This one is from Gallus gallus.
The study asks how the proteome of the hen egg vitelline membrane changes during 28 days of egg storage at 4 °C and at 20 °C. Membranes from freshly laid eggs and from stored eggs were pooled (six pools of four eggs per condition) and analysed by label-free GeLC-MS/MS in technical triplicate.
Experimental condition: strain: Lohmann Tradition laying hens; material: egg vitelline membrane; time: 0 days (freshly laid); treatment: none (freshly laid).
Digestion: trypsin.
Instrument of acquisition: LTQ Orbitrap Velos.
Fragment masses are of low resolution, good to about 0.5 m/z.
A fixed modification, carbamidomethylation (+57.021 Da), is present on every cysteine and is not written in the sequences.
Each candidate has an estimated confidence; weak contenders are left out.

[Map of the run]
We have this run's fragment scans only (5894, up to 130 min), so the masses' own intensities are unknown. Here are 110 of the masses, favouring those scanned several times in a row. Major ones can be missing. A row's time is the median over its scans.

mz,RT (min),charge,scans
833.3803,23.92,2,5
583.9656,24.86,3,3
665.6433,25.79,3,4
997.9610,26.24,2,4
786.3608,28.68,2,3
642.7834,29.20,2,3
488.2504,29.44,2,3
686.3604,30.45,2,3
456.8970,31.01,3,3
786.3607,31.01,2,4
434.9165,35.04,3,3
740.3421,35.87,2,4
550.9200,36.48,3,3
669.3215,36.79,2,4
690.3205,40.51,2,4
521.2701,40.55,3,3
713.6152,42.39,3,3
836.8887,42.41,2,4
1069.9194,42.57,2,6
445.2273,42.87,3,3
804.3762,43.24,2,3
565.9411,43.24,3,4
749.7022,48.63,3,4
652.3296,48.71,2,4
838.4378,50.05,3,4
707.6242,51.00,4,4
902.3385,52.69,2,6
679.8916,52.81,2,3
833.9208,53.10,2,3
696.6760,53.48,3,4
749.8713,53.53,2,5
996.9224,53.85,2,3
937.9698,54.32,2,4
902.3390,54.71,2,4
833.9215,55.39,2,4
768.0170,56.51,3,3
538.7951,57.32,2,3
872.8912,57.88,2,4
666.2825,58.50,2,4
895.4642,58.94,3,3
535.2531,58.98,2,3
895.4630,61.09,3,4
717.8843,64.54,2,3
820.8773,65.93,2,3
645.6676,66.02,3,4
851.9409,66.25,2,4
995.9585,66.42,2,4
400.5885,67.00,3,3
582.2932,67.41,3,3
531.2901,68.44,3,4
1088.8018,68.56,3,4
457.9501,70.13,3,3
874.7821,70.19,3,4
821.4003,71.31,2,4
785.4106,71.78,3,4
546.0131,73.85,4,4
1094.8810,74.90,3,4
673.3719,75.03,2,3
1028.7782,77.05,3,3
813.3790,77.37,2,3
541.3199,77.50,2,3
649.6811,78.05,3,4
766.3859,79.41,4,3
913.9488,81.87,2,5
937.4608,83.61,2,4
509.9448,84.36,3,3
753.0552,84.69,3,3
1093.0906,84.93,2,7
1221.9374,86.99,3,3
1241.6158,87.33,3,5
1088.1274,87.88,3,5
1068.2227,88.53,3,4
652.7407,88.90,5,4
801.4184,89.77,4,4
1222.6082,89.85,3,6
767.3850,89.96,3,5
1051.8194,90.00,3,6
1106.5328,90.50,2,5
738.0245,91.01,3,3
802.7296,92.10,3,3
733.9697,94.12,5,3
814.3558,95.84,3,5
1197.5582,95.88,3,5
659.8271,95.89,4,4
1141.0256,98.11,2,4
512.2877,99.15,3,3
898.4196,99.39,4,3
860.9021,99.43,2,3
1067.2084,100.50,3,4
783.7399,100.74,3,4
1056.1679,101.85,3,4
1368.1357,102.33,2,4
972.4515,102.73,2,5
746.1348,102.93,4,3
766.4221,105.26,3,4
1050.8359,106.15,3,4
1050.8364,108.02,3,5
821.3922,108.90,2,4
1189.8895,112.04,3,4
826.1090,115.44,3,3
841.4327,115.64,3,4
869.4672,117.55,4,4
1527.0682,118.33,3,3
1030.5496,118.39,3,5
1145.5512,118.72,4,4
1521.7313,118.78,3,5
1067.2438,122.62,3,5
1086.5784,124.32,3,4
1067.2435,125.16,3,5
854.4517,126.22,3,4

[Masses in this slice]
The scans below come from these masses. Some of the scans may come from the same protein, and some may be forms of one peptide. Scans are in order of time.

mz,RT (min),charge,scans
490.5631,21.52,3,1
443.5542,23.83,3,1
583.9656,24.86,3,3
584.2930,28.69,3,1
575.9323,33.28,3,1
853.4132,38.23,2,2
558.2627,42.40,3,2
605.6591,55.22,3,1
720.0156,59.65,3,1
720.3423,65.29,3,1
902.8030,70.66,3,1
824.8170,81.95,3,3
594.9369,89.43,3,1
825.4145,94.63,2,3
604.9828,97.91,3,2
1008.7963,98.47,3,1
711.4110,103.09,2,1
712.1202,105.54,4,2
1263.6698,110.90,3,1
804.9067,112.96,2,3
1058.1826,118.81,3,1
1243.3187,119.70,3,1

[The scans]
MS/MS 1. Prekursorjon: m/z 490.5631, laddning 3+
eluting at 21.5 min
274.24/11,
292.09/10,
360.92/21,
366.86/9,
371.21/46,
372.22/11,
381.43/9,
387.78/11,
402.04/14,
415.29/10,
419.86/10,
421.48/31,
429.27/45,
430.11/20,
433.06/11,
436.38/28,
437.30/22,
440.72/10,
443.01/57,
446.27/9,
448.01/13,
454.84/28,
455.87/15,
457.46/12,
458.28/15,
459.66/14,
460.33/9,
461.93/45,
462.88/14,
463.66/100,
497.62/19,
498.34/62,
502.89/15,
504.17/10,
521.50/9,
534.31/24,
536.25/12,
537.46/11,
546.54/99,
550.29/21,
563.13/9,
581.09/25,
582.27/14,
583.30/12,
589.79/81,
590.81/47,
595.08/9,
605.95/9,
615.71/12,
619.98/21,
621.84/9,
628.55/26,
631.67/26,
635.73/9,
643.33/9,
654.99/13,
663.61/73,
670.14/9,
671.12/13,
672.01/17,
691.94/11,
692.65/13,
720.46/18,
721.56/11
Assigned peaks: y(2) 274.24, b(3) 292.09, y(3) 371.21, y(3) iso1 372.22, y(6)^2 429.27, y(11)^3 461.93, y(4) 534.31, y(8)^2 546.54, b(9)^2 550.29, y(9)^2 589.79, y(10)^2 663.61, y(11)^2 691.94, y(5) 720.46, y(5) iso1 721.56
Assignment: SGM(+15.99)SPHHWYPVR
Assignment confidence: secure, 99%
Source protein: Alpha-2-macroglobulin like 1 (A2ML1, A0A8V0ZQ48)

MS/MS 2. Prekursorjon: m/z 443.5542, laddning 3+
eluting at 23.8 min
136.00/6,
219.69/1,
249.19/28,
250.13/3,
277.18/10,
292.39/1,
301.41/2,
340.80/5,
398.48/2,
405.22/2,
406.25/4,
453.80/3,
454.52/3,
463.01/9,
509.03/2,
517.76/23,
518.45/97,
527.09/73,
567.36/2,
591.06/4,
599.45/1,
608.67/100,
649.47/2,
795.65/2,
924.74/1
Assigned peaks: immonium Y 136.00, a(2) 249.19, b(2) 277.18, y(3) 301.41, y(6)^2 340.80, y(7)^2 398.48, y(10)^3 406.25, y(8)-H2O^2 453.80, y(8)^2 463.01, y(9)-H2O^2 517.76, y(9)^2 527.09, y(5) 567.36, y(10)^2 608.67, b(5) 649.47, y(7) 795.65, y(8) 924.74
Assignment: IYQEDLEHGPK
Assignment confidence: secure, 99%
Source protein: Alpha-2-macroglobulin like 1 (A2ML1, A0A8V0ZQ48)

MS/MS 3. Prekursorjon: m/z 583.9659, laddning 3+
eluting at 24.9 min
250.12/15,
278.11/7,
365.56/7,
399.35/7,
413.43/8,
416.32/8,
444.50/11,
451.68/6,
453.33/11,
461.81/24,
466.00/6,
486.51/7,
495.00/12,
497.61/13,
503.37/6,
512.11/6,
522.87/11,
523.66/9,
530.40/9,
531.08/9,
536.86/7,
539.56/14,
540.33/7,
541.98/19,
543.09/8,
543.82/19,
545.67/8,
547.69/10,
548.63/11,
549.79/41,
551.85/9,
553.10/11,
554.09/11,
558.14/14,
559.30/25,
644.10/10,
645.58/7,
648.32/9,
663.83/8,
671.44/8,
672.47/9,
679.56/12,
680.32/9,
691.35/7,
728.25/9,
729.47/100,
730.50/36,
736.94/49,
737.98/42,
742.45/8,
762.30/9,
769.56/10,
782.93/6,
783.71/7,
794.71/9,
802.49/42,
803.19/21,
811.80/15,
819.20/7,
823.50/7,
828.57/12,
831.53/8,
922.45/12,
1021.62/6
Assigned peaks: a(2) 250.12, b(2) 278.11, b(7)^2 461.81, y(8)^2 495.00, y(9)^2 551.85, y(4) 559.30, b(5) 648.32, y(5) 672.47, y(11)^2 679.56, y(6) 729.47, y(6) iso1 730.50, y(12)^2 736.94, b(6) 762.30, b(13)^2 802.49, y(7) 828.57, b(7) 922.45, b(8) 1021.62
Assignment: NYDRVNCVGLFHKK
Assignment confidence: secure, 99%
Source protein: Chicken beta-microseminoprotein-like 3 (A0A8M0FGD4)

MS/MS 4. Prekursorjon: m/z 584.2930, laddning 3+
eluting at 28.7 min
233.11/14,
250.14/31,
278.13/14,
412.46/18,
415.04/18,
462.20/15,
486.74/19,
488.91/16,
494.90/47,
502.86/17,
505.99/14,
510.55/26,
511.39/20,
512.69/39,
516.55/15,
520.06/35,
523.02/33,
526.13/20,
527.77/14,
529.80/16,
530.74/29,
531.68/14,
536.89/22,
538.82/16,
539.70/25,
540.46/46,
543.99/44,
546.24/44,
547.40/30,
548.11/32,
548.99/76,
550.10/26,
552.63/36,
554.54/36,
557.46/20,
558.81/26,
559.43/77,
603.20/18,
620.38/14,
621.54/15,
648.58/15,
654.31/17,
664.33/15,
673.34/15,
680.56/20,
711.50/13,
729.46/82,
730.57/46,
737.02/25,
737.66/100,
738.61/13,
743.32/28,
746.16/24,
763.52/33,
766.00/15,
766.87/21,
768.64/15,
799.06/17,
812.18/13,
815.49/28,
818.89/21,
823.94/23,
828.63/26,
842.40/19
Against scan 3, this peptide measures about 0.98 Da heavier. Shared peaks include that scan's b(2), b(7)^2, y(4), y(6), y(7) and y(8)^2.
Assigned peaks: a(2) 250.14, b(2) 278.13, y(3) 412.46, y(7)^2 415.04, b(7)^2 462.20, y(8)^2 494.90, b(9)^2 540.46, y(9)^2 552.63, y(4) 559.43, y(6)-H2O 711.50, y(6) 729.46, y(6) iso1 730.57, y(12)^2 737.66, b(6) 763.52, y(7) 828.63
Assignment: NYDRVN(+0.98)CVGLFHKK
Assignment confidence: probable, 90%
Source protein: Chicken beta-microseminoprotein-like 3 (A0A8M0FGD4)

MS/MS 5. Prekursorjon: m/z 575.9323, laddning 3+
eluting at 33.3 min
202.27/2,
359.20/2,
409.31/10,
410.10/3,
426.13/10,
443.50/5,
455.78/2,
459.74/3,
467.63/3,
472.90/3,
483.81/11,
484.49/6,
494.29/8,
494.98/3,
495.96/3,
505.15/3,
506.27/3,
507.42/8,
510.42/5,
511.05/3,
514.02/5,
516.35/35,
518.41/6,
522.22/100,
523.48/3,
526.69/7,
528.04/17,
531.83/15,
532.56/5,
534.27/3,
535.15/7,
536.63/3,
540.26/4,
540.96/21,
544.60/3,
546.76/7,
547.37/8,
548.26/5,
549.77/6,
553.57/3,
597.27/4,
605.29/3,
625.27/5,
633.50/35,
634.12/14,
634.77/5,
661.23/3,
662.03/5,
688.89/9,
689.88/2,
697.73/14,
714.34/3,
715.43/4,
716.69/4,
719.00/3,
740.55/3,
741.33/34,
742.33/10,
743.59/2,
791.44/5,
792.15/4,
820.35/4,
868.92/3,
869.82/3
Assigned peaks: no ion series assigned
Assignment: unknown

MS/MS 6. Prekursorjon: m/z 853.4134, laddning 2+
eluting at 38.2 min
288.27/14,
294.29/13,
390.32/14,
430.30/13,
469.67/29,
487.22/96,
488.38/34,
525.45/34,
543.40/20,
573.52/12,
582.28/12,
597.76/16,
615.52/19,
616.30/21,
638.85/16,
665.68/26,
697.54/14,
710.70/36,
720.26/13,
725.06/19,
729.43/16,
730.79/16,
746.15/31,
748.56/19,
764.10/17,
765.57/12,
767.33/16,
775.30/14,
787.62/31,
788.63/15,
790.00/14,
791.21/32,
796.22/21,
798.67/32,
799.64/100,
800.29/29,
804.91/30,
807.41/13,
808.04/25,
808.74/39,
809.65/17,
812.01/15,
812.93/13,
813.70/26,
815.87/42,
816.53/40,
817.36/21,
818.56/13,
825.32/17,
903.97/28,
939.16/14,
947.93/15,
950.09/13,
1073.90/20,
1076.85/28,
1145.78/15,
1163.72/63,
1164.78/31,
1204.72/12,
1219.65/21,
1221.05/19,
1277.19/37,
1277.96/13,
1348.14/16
Assigned peaks: b(3) 288.27, y(3) 390.32, b(5) 430.30, y(4) 487.22, y(4) iso1 488.38, b(6)-H2O 525.45, b(6) 543.40, y(5) 615.52, y(7) 787.62, y(7) iso1 788.63, y(15)^2 825.32, y(9) 1076.85, y(10)-H2O 1145.78, y(10) 1163.72, y(10) iso1 1164.78, b(12) 1219.65
Assignment: GTEAALSECTAKPWGK
Assignment confidence: secure, 99%
Source protein: Soluble scavenger receptor cysteine-rich domain-containing protein SSC5D (CD163L, A0A8V0XR98)

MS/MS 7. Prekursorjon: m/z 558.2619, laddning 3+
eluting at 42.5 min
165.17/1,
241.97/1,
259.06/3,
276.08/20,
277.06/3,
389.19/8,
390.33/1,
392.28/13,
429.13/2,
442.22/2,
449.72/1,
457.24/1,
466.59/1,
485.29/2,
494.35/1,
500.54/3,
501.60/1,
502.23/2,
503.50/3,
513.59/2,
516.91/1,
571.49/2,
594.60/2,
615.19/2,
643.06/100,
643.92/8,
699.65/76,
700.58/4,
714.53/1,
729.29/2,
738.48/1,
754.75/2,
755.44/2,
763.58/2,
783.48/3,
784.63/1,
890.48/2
Assigned peaks: b(2)-NH3 259.06, b(2) 276.08, b(3) 389.19, b(3) iso1 390.33, y(7)^2 392.28, y(11)^3 429.13, y(10)^2 594.60, y(11)^2 643.06, y(12)^2 699.65, y(7) 783.48, y(7) iso1 784.63
Assignment: FQLPCEDPDNPGKR
Assignment confidence: secure, 99%
Source protein: Mucin 6, oligomeric mucus/gel-forming (A0A8V0ZRJ7)

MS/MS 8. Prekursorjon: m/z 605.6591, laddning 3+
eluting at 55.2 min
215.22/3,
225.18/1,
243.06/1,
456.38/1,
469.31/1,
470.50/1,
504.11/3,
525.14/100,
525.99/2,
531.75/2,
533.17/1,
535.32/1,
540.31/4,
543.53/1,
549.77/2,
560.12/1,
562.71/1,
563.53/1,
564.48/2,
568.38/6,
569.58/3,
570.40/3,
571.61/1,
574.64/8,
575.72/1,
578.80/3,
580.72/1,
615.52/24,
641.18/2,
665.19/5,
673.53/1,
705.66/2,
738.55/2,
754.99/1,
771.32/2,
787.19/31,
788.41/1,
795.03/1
Assigned peaks: a(2) 215.22, y(14)^3 525.14, b(5)-H2O 568.38, y(11)^2 615.52, y(13)^2 738.55, y(14)^2 787.19
Assignment: EIPFVPNQGQKDTITK
Assignment confidence: probable, 90%
Source protein: Alpha-2-macroglobulin like 1 (A2ML1, A0A8V0ZQ48)

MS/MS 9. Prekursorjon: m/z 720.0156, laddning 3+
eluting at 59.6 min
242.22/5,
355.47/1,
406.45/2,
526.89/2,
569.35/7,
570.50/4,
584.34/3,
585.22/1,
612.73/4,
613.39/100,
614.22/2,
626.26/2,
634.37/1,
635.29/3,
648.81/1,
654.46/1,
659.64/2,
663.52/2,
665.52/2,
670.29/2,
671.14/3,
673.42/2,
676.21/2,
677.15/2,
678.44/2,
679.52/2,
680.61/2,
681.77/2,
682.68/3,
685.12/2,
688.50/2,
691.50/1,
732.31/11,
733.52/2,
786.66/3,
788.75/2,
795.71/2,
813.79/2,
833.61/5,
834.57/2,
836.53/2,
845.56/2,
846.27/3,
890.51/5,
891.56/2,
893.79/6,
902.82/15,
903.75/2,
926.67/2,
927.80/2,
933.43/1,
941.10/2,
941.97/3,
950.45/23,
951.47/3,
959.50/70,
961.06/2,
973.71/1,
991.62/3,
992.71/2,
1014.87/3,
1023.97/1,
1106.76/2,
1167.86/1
Assigned peaks: b(2) 242.22, y(4) 569.35, b(10)^2 584.34, b(12)^2 663.52, b(6)-NH3 679.52, y(5) 732.31, b(14)^2 795.71, y(6) 833.61, y(6) iso1 834.57, y(14)-H2O^2 836.53, y(7) 890.51, y(7) iso1 891.56, y(15)^2 902.82, y(8) 991.62, y(8) iso1 992.71
Assignment: LQLNNLRAEDTGTYYCAR
Assignment confidence: secure, 99%
Source protein: Ig-like domain-containing protein (A0A8V0XDT2)

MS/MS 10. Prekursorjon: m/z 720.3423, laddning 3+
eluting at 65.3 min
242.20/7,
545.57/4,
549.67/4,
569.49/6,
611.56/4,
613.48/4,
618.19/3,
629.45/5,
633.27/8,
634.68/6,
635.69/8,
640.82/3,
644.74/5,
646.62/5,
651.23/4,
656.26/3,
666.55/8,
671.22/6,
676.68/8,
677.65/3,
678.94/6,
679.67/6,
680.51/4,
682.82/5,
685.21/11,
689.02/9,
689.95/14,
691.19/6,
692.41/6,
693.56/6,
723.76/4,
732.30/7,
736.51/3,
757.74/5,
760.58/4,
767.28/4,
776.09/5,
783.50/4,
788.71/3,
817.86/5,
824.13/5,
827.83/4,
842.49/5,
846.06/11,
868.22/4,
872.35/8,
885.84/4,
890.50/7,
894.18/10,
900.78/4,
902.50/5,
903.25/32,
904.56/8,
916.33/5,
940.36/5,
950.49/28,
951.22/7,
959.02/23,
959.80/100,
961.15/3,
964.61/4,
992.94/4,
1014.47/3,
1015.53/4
Compared with scan 9, this peptide measures about 0.98 Da heavier. Shared peaks include that scan's b(2), y(7) and y(15)^2.
Assigned peaks: b(2) 242.20, y(14)^2 846.06, y(7) 890.50, y(15)-H2O^2 894.18, y(15)^2 903.25, y(16)-H2O^2 950.49, y(16)^2 959.80
Assignment: LQLNN(+0.98)LRAEDTGTYYCAR
Assignment confidence: favoured, 65%
Competing matches: LQLN(+0.98)NLRAEDTGTYYCAR - outside chance, 15%
Source protein: Ig-like domain-containing protein (A0A8V0XDT2), if the peptide is right

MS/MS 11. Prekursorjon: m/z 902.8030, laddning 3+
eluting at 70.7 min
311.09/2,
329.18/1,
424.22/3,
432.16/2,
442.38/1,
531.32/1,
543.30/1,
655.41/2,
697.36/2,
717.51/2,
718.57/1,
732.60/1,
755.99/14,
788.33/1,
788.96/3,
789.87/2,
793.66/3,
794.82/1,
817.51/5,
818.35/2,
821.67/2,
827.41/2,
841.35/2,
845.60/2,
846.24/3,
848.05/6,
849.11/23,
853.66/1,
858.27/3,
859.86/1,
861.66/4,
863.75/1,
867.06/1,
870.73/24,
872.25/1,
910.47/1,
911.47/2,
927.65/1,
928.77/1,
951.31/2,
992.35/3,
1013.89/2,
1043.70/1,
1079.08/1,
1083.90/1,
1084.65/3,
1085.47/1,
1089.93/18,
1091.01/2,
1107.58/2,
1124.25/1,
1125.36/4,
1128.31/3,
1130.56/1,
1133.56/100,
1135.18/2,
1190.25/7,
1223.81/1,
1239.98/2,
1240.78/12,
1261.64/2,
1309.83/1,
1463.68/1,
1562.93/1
Assigned peaks: b(3)-H2O 311.09, b(4)-H2O 424.22, y(21)^3 755.99, y(15)^2 788.96, y(22)^3 793.66, y(7) 817.51, y(7) iso1 818.35, y(16)-H2O^2 861.66, y(16)^2 870.73, y(18)^2 992.35, y(21)^2 1133.56
Assignment: VQTLPGQENYPAVHANGIQSQVLSR
Assignment confidence: probable, 90%
Source protein: Cochlin (COCH, O42163)

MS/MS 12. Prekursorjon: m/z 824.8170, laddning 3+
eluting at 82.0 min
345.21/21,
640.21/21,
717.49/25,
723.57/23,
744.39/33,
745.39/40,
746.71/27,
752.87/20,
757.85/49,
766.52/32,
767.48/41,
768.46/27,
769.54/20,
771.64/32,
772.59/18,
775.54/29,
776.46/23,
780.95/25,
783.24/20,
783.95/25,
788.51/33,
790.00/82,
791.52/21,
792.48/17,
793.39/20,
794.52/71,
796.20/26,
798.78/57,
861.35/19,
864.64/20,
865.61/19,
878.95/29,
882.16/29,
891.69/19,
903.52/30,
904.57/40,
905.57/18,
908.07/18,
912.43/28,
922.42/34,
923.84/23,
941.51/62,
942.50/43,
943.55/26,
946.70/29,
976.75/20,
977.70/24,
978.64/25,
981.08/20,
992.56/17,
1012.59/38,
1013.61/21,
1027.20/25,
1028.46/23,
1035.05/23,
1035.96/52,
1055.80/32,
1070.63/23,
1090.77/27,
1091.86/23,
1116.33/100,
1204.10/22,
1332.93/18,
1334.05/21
Assigned peaks: y(6) 717.49, b(14)^2 766.52, b(16)^2 878.95, b(17)^2 922.42, y(8) 941.51, y(8) iso1 942.50, b(9) 977.70, b(18)^2 978.64, y(9) 1012.59, y(9) iso1 1013.61, b(19)^2 1035.05, b(10) 1090.77, b(10) iso1 1091.86, b(12) 1332.93
Assignment: LLLVRPEGVLIEKAHSSILCPK
Assignment confidence: secure, 99%
Source protein: Alpha-2-macroglobulin like 1 (A2ML1, A0A8V0ZQ48)

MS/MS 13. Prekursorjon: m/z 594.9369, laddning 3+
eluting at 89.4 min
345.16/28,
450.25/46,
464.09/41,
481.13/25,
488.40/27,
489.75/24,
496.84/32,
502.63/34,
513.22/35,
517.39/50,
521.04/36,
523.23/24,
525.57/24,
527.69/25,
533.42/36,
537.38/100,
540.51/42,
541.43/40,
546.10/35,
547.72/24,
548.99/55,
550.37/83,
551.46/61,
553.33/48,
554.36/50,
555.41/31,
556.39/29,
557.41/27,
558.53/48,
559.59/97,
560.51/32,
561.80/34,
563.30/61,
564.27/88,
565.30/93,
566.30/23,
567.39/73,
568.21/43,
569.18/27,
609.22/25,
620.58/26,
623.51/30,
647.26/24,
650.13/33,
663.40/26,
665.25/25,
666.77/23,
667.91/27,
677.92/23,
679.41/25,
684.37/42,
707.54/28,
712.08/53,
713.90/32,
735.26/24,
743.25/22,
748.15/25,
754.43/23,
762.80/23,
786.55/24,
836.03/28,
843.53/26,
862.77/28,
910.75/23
Assigned peaks: no ion series assigned
Assignment: not identified

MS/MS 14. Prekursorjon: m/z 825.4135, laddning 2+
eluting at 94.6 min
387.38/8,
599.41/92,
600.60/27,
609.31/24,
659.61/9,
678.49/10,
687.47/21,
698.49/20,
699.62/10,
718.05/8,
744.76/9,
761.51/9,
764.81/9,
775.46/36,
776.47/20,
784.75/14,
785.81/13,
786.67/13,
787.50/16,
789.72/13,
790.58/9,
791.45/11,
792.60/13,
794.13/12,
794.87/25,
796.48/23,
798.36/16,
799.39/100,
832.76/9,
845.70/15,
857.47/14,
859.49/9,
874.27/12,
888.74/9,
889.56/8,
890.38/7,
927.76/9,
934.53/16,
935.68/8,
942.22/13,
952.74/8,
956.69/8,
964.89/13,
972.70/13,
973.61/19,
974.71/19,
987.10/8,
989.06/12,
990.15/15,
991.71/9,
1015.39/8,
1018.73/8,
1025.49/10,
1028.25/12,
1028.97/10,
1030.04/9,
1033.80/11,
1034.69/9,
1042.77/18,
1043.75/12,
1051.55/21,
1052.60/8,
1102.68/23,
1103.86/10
Assigned peaks: y(3) 387.38, y(5) 599.41, y(5) iso1 600.60, y(12)^2 687.47, y(6) 698.49, y(6) iso1 699.62, y(8) 973.61, b(9) 1051.55, b(9) iso1 1052.60, y(9) 1102.68, y(9) iso1 1103.86
Assignment: EFTGLEQM(+15.99)VPDVIR
Assignment confidence: secure, 99%
Source protein: Cochlin (COCH, O42163)

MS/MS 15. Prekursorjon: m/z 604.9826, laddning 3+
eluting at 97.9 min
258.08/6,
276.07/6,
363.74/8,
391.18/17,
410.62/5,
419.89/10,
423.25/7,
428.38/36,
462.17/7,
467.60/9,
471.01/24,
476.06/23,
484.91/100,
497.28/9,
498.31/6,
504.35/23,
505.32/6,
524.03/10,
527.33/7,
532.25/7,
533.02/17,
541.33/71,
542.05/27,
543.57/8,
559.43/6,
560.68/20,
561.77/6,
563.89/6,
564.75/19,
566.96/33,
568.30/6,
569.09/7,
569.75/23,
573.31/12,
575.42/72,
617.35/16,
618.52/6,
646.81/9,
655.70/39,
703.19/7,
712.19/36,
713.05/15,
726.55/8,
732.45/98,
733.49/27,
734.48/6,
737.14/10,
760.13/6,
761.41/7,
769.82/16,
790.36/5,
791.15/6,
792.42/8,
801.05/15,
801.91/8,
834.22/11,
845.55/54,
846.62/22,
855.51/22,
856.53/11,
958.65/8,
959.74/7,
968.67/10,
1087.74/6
Assigned peaks: b(6)^2 363.74, y(3) 391.18, y(7)^2 423.25, b(7)^2 428.38, y(8)-H2O^2 471.01, b(8)^2 484.91, b(4) 497.28, y(4) 504.35, y(4) iso1 505.32, b(9)^2 541.33, y(14)^3 566.96, y(5) 617.35, y(5) iso1 618.52, b(11)^2 655.70, b(12)^2 712.19, b(6) 726.55, y(6) 732.45, y(6) iso1 733.49, y(12)^2 737.14, b(13)^2 769.82, y(13)^2 801.05, b(14)^2 834.22, y(7) 845.55, y(7) iso1 846.62, b(7) 855.51, b(7) iso1 856.53, y(8) 958.65, b(8) 968.67, y(9) 1087.74
Assignment: DPQRTQELLDILDEK
Assignment confidence: secure, 99%
Source protein: Alpha-2-macroglobulin like 1 (A2ML1, A0A8V0ZQ48)

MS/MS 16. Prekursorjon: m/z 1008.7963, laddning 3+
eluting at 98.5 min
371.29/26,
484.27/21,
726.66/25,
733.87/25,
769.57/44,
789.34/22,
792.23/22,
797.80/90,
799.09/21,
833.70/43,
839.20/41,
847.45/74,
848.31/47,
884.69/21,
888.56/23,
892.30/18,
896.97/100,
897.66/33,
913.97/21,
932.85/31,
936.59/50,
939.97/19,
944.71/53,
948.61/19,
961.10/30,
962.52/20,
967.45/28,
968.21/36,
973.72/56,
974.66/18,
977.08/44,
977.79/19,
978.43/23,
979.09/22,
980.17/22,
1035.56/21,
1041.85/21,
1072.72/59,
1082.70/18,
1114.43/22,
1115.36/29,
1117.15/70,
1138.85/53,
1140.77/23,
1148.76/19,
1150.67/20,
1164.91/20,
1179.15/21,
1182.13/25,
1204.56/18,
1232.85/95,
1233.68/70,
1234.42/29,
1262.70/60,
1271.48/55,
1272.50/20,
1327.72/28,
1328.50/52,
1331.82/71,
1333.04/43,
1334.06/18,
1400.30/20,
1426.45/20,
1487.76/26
Assigned peaks: y(3) 371.29, y(6) 726.66, b(14)^2 733.87, b(15)^2 769.57, b(16)^2 or y(7) 797.80, b(17)^2 847.45, b(18)^2 896.97, y(26)^3 932.85, y(8) 944.71, b(19)-H2O^2 968.21, b(19)^2 977.08, y(10) 1072.72, y(22)^2 1164.91, b(12)-H2O 1204.56, y(11) 1232.85, y(11) iso1 1233.68, b(25)^2 1271.48, b(26)^2 1327.72, y(12) 1331.82
Assignment: ASAWGSHNCGHGEDAGVVCAGFAELLPVR
Assignment confidence: probable, 90%
Source protein: Soluble scavenger receptor cysteine-rich domain-containing protein SSC5D (CD163L, A0A8V0XR98)

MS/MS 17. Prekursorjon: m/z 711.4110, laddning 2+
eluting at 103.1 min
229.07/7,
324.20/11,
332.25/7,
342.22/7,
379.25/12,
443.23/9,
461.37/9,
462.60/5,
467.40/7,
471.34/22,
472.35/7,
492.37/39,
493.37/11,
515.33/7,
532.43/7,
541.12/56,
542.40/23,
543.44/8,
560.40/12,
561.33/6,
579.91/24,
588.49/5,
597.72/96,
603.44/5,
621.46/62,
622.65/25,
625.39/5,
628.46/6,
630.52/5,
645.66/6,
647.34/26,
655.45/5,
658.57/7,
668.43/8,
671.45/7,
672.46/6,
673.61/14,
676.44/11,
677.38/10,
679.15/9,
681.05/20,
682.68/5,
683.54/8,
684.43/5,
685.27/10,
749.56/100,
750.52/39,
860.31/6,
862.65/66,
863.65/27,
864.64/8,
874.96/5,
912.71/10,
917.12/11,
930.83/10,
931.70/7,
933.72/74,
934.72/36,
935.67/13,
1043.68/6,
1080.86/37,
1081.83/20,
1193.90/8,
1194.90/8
Assigned peaks: b(3)-H2O 324.20, b(3) 342.22, y(3) 379.25, a(4) 461.37, y(8)^2 467.40, b(4)-H2O 471.34, y(4) 492.37, y(4) iso1 493.37, a(5) 532.43, y(9)^2 541.12, b(5)-H2O 542.40, b(5) 560.40, b(5) iso1 561.33, y(10)-H2O^2 588.49, y(10)^2 597.72, y(5)-H2O 603.44, y(5) 621.46, y(5) iso1 622.65, y(11)^2 647.34, b(6)-H2O 655.45, b(6) 673.61, y(6) 749.56, y(6) iso1 750.52, y(7) 862.65, y(7) iso1 863.65, b(8)-H2O 912.71, y(8) 933.72, y(8) iso1 934.72, b(9) 1043.68, y(9) 1080.86, y(9) iso1 1081.83, y(10) 1193.90, y(10) iso1 1194.90
Assignment: EVLFAIKELGFR
Assignment confidence: secure, 99%
Source protein: Cochlin (COCH, O42163)

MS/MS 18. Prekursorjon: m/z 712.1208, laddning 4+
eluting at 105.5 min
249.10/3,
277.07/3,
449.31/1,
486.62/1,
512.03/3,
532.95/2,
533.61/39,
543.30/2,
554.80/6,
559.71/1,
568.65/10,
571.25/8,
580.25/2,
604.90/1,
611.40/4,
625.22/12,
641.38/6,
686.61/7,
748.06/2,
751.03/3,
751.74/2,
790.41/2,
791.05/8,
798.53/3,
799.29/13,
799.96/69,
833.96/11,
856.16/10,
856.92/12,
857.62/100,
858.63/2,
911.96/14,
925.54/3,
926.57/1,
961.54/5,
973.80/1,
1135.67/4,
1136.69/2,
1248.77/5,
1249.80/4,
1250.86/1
Assigned peaks: a(2) 249.10, b(2) 277.07, b(8)^2 512.03, y(12)^3 533.61, b(9)^2 568.65, y(13)^3 571.25, b(10)^2 625.22, y(15)^3 641.38, y(10)^2 686.61, y(11)^2 751.03, b(19)^3 or y(12)^2 799.29, y(13)^2 856.16, y(21)^3 911.96, b(7) 925.54, b(7) iso1 926.57, b(9) 1135.67, b(9) iso1 1136.69, b(10) 1248.77
Assignment: LYAEERYPILPEYLQCVKELYR
Assignment confidence: secure, 99%
Source protein: Ovalbumin (SERPINB14, P01012)

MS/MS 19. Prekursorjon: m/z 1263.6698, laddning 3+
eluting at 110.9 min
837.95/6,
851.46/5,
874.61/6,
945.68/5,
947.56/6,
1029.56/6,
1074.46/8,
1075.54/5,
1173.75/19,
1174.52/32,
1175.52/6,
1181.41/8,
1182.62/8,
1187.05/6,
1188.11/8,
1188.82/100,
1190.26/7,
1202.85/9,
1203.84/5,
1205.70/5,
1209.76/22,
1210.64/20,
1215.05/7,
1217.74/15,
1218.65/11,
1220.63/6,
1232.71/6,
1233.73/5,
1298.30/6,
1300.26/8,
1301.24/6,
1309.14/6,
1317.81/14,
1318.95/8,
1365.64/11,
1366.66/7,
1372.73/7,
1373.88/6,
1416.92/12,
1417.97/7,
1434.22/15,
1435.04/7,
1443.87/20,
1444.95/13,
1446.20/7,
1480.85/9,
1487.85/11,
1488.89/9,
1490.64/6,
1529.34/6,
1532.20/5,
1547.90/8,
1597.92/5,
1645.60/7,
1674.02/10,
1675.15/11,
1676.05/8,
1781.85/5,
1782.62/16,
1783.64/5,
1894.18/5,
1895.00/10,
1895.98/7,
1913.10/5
Assigned peaks: y(7) 874.61, b(11) 1173.75, y(10) 1202.85, y(10) iso1 1203.84, y(11) 1317.81, y(11) iso1 1318.95, y(25)^2 1365.64, b(13) 1372.73, b(13) iso1 1373.88, y(12) 1416.92, y(12) iso1 1417.97, y(26)^2 1434.22, b(14) 1443.87, b(14) iso1 1444.95, y(13) 1487.85, y(13) iso1 1488.89, b(16) 1597.92, y(14) 1674.02, y(14) iso1 1675.15
Assignment: ILPGSEVNLHLQAAPGSTCAVWAVDQTVFLLKPEK
Assignment confidence: secure, 99%
Source protein: Alpha-2-macroglobulin like 1 (A2ML1, A0A8V0ZQ48)

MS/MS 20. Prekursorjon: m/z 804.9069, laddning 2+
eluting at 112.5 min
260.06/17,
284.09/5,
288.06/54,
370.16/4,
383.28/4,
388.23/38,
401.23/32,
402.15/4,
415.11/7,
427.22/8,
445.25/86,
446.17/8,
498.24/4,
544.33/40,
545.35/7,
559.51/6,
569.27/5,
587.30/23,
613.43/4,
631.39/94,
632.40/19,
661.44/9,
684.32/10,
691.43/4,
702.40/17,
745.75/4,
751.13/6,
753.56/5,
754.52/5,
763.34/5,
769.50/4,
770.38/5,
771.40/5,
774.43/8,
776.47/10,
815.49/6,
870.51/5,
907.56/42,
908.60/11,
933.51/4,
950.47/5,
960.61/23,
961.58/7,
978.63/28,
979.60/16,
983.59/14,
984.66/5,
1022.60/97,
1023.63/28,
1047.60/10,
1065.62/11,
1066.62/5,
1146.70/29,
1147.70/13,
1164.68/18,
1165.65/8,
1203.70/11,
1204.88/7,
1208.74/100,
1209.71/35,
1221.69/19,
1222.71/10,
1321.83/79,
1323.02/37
Assigned peaks: a(2) 260.06, b(2) 288.06, y(4)-H2O 370.16, b(3)-H2O 383.28, y(4) 388.23, b(3) 401.23, b(3) iso1 402.15, y(5)-H2O 427.22, y(5) 445.25, y(5) iso1 446.17, y(6) 544.33, y(6) iso1 545.35, a(4) 559.51, b(4)-H2O 569.27, b(4) 587.30, y(7)-H2O 613.43, y(7) 631.39, y(7) iso1 632.40, y(12)^2 661.44, b(5)-H2O 684.32, b(5) 702.40, y(13)^2 754.52, y(8)-H2O 776.47, b(6) 815.49, y(9) 907.56, y(9) iso1 908.60, a(7) 950.47, b(7)-H2O 960.61, b(7)-H2O iso1 961.58, b(7) 978.63, b(7) iso1 979.60, y(10) 1022.60, y(10) iso1 1023.63, b(8)-H2O 1047.60, b(8) 1065.62, b(8) iso1 1066.62, b(9)-H2O 1146.70, b(9)-H2O iso1 1147.70, b(9) 1164.68, b(9) iso1 1165.65, b(10)-H2O 1203.70, b(10)-H2O iso1 1204.88, y(11) 1208.74, y(11) iso1 1209.71, b(10) 1221.69, b(10) iso1 1222.71, y(12) 1321.83, y(12) iso1 1323.02
Assignment: TWLWDLYSVGPSGK
Assignment confidence: secure, 99%
Source protein: Alpha-2-macroglobulin like 1 (A2ML1, A0A8V0ZQ48)

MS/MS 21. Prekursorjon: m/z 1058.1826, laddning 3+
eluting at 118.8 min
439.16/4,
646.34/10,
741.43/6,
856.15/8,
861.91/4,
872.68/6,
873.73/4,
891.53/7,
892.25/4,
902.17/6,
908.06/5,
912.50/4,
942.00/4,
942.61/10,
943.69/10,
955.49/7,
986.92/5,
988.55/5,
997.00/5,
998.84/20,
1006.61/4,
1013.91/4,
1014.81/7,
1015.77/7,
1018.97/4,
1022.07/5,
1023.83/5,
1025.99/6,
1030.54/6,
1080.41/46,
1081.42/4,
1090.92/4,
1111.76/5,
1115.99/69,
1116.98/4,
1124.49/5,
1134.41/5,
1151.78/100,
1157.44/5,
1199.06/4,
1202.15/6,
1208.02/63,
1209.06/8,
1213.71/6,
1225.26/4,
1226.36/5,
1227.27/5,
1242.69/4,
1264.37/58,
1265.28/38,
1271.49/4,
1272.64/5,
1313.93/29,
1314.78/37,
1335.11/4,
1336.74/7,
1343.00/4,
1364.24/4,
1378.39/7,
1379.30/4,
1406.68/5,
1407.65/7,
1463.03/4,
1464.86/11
Assigned peaks: b(7) 646.34, y(15)^2 856.15, b(9) 872.68, b(9) iso1 873.73, b(10) 943.69, y(18)^2 998.84, b(11) 1014.81, y(19)^2 1080.41, y(20)^2 1115.99, y(22)^2 1208.02, y(23)^2 1264.37, y(24)^2 1313.93, y(25)^2 1378.39, b(15) 1463.03
Assignment: GGMDGEVLLAAYITAAYMERGDTPESTVVR
Assignment confidence: probable, 90%
Source protein: Alpha-2-macroglobulin like 1 (A2ML1, A0A8V0ZQ48)

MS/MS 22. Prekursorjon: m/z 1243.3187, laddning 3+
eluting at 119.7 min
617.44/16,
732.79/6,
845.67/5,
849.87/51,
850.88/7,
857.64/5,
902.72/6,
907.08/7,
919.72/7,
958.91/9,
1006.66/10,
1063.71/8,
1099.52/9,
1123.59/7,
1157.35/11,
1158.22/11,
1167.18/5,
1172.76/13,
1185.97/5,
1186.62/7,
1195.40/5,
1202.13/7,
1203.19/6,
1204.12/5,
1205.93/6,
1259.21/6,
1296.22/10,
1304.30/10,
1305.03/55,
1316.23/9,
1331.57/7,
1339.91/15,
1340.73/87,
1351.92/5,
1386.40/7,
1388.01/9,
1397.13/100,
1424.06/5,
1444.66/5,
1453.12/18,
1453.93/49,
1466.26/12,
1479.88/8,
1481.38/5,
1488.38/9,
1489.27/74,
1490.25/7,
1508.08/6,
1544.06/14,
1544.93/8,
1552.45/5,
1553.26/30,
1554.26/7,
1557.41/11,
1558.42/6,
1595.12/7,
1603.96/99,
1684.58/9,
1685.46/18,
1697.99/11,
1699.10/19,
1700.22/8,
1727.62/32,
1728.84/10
Assigned peaks: y(5) 617.44, y(7) 845.67, y(14)^2 or b(16)-H2O^2 849.87, y(15)^2 907.08, b(18)^2 or y(8) 958.91, y(17)^2 1006.66, y(29)^3 1123.59, y(30)^3 1157.35, y(22)^2 1304.30, y(23)^2 1339.91, y(25)^2 1453.12, y(26)^2 1488.38, y(27)^2 1552.45, b(15) 1603.96, y(29)^2 1684.58, y(14) 1697.99
Assignment: ATSTYTQALLAYTFALAKDPQRTQELLDILDEK
Assignment confidence: probable, 90%
Source protein: Alpha-2-macroglobulin like 1 (A2ML1, A0A8V0ZQ48)

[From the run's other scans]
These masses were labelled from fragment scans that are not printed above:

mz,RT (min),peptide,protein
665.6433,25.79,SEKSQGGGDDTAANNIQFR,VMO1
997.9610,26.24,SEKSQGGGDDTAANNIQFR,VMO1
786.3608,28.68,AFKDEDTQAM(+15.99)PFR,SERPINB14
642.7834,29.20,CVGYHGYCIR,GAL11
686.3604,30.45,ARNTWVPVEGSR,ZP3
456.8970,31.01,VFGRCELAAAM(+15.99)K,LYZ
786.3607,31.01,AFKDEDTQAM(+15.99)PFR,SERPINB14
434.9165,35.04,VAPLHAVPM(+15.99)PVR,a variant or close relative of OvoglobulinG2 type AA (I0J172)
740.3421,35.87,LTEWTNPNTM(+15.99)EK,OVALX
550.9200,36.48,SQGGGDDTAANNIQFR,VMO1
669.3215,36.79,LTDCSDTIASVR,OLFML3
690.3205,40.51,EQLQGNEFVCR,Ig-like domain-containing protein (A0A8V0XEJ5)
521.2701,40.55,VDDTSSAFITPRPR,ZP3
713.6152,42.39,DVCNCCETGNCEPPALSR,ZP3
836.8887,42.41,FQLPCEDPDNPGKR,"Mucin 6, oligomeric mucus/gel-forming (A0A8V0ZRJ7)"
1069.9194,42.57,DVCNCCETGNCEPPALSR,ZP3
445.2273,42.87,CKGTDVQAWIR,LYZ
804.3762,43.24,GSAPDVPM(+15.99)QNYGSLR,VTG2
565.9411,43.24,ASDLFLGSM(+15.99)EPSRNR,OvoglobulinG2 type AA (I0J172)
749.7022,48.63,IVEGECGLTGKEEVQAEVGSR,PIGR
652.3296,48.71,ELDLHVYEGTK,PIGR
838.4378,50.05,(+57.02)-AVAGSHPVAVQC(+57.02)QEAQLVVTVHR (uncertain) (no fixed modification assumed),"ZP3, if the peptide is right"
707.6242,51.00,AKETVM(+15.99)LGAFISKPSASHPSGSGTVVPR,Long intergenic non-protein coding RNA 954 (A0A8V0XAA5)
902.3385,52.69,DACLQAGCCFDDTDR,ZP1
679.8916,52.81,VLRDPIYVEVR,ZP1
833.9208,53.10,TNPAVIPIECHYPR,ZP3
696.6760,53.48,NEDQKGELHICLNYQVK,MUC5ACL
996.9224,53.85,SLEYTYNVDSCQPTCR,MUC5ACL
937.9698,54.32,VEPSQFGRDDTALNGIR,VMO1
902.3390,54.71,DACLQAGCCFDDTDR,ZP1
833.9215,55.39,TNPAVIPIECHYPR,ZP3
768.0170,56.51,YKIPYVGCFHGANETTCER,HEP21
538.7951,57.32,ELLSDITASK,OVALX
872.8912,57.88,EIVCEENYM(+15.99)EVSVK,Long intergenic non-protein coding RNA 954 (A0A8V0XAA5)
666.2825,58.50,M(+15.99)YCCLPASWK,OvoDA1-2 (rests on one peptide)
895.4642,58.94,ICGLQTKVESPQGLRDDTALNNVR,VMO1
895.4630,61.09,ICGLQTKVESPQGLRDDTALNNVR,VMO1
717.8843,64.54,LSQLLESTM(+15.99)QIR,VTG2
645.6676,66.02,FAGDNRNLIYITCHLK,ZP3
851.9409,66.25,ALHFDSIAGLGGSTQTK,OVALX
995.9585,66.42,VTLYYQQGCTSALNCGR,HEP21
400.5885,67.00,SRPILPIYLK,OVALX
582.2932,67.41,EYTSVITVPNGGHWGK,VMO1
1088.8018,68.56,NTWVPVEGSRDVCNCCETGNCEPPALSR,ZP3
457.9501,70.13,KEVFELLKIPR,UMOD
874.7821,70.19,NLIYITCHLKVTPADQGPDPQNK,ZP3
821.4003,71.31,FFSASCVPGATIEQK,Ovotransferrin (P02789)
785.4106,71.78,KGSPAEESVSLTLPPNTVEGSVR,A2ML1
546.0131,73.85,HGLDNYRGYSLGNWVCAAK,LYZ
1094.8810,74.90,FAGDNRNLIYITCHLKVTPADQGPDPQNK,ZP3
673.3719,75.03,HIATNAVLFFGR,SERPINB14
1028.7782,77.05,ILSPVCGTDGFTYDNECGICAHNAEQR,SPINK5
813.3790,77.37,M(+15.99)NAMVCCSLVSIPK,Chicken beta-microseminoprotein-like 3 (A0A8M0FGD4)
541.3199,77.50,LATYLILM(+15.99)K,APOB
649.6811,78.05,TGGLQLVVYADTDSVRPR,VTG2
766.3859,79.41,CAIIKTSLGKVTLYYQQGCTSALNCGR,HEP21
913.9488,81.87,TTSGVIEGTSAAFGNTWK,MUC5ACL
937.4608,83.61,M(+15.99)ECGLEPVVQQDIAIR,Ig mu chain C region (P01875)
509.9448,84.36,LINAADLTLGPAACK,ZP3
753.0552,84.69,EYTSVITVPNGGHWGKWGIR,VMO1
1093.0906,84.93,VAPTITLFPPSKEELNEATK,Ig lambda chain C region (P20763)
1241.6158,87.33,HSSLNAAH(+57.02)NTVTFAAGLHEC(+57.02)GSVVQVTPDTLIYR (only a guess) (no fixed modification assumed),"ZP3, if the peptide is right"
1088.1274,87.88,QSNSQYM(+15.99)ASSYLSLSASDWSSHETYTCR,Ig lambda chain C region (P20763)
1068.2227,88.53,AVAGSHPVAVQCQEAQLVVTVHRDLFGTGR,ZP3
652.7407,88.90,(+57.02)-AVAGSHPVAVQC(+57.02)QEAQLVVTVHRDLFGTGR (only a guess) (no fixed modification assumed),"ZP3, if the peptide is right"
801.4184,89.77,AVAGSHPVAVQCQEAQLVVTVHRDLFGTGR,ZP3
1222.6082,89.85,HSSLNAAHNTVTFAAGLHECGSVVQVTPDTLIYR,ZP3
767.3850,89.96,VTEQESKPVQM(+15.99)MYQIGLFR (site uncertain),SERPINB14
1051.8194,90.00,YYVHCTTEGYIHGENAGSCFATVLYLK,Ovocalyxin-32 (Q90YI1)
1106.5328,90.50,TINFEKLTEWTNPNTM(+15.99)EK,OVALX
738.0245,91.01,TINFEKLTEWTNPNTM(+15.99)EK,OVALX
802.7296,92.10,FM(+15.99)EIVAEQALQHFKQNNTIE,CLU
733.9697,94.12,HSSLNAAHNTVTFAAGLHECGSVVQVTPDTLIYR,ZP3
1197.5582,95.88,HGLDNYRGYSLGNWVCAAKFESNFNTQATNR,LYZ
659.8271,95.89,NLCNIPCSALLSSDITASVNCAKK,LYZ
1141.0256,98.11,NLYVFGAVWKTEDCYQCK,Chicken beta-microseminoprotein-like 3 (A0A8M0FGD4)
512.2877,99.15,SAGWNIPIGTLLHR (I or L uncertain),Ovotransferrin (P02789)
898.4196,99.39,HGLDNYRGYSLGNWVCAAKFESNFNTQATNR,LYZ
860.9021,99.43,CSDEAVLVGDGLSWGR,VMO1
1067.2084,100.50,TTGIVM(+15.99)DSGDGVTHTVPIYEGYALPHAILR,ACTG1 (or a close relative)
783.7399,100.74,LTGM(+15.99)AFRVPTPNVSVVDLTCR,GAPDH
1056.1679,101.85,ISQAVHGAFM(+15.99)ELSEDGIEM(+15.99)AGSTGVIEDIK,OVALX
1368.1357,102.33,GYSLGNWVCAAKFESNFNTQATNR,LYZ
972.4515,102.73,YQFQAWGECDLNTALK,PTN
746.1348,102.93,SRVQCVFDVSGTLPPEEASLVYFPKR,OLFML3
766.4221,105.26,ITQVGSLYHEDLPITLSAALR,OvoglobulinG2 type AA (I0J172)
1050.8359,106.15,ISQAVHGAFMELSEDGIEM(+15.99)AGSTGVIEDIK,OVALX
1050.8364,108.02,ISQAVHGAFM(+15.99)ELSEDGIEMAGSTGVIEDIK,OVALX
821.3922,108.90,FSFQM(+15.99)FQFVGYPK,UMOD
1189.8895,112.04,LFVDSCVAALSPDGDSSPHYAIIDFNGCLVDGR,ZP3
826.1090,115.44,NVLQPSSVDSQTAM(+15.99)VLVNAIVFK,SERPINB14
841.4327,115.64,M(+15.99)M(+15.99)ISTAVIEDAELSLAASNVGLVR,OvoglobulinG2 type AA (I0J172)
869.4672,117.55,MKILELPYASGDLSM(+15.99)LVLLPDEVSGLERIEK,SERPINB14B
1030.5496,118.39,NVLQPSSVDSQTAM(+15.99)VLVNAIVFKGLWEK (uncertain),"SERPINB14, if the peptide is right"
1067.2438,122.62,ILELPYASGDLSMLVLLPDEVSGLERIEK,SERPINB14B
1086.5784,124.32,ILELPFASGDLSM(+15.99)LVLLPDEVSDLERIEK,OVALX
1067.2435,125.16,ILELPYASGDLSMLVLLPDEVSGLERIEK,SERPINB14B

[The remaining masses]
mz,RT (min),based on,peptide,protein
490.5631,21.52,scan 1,SGM(+15.99)SPHHWYPVR,A2ML1
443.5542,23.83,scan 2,IYQEDLEHGPK,A2ML1
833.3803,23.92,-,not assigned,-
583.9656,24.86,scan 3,NYDRVNCVGLFHKK,Chicken beta-microseminoprotein-like 3 (A0A8M0FGD4)
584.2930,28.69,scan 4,NYDRVN(+0.98)CVGLFHKK,Chicken beta-microseminoprotein-like 3 (A0A8M0FGD4)
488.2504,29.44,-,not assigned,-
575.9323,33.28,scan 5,not assigned,-
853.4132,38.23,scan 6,GTEAALSECTAKPWGK,CD163L
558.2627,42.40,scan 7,FQLPCEDPDNPGKR,"Mucin 6, oligomeric mucus/gel-forming (A0A8V0ZRJ7)"
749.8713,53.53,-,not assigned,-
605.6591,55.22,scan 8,EIPFVPNQGQKDTITK,A2ML1
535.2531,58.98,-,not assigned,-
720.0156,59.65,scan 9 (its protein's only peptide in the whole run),LQLNNLRAEDTGTYYCAR,Ig-like domain-containing protein (A0A8V0XDT2) (rests on one peptide)
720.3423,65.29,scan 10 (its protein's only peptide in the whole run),LQLNN(+0.98)LRAEDTGTYYCAR (uncertain),"Ig-like domain-containing protein (A0A8V0XDT2), if the peptide is right (rests on one peptide)"
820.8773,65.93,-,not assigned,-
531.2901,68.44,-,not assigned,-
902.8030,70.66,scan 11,VQTLPGQENYPAVHANGIQSQVLSR,COCH
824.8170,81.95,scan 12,LLLVRPEGVLIEKAHSSILCPK,A2ML1
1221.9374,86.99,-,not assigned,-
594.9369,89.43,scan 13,not assigned,-
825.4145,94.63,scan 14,EFTGLEQM(+15.99)VPDVIR,COCH
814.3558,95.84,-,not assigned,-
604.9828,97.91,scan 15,DPQRTQELLDILDEK,A2ML1
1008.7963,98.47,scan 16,ASAWGSHNCGHGEDAGVVCAGFAELLPVR,CD163L
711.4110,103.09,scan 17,EVLFAIKELGFR,COCH
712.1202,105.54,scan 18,LYAEERYPILPEYLQCVKELYR,SERPINB14
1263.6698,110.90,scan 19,ILPGSEVNLHLQAAPGSTCAVWAVDQTVFLLKPEK,A2ML1
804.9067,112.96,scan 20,TWLWDLYSVGPSGK,A2ML1
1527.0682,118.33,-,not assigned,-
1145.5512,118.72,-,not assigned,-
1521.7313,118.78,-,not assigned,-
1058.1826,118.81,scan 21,GGMDGEVLLAAYITAAYMERGDTPESTVVR,A2ML1
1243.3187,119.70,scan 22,ATSTYTQALLAYTFALAKDPQRTQELLDILDEK,A2ML1
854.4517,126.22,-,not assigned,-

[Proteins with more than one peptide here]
- Scans 1, 2, 8, 12, 15, 19, 20, 21 and 22: 9 peptides of Alpha-2-macroglobulin like 1 (A2ML1, A0A8V0ZQ48). These scans cover residues 53-63, 150-184, 311-324, 458-495, 664-693, 706-738 and 955-966 of its 1028 residues.
- Scans 6 and 16: 2 peptides of Soluble scavenger receptor cysteine-rich domain-containing protein SSC5D (CD163L, A0A8V0XR98). These scans cover residues 224-239 and 342-370 of its 1012 residues.
- Scans 11, 14 and 17: 3 peptides of Cochlin (COCH, O42163). These scans cover residues 88-112, 224-235 and 523-536 of its 547 residues.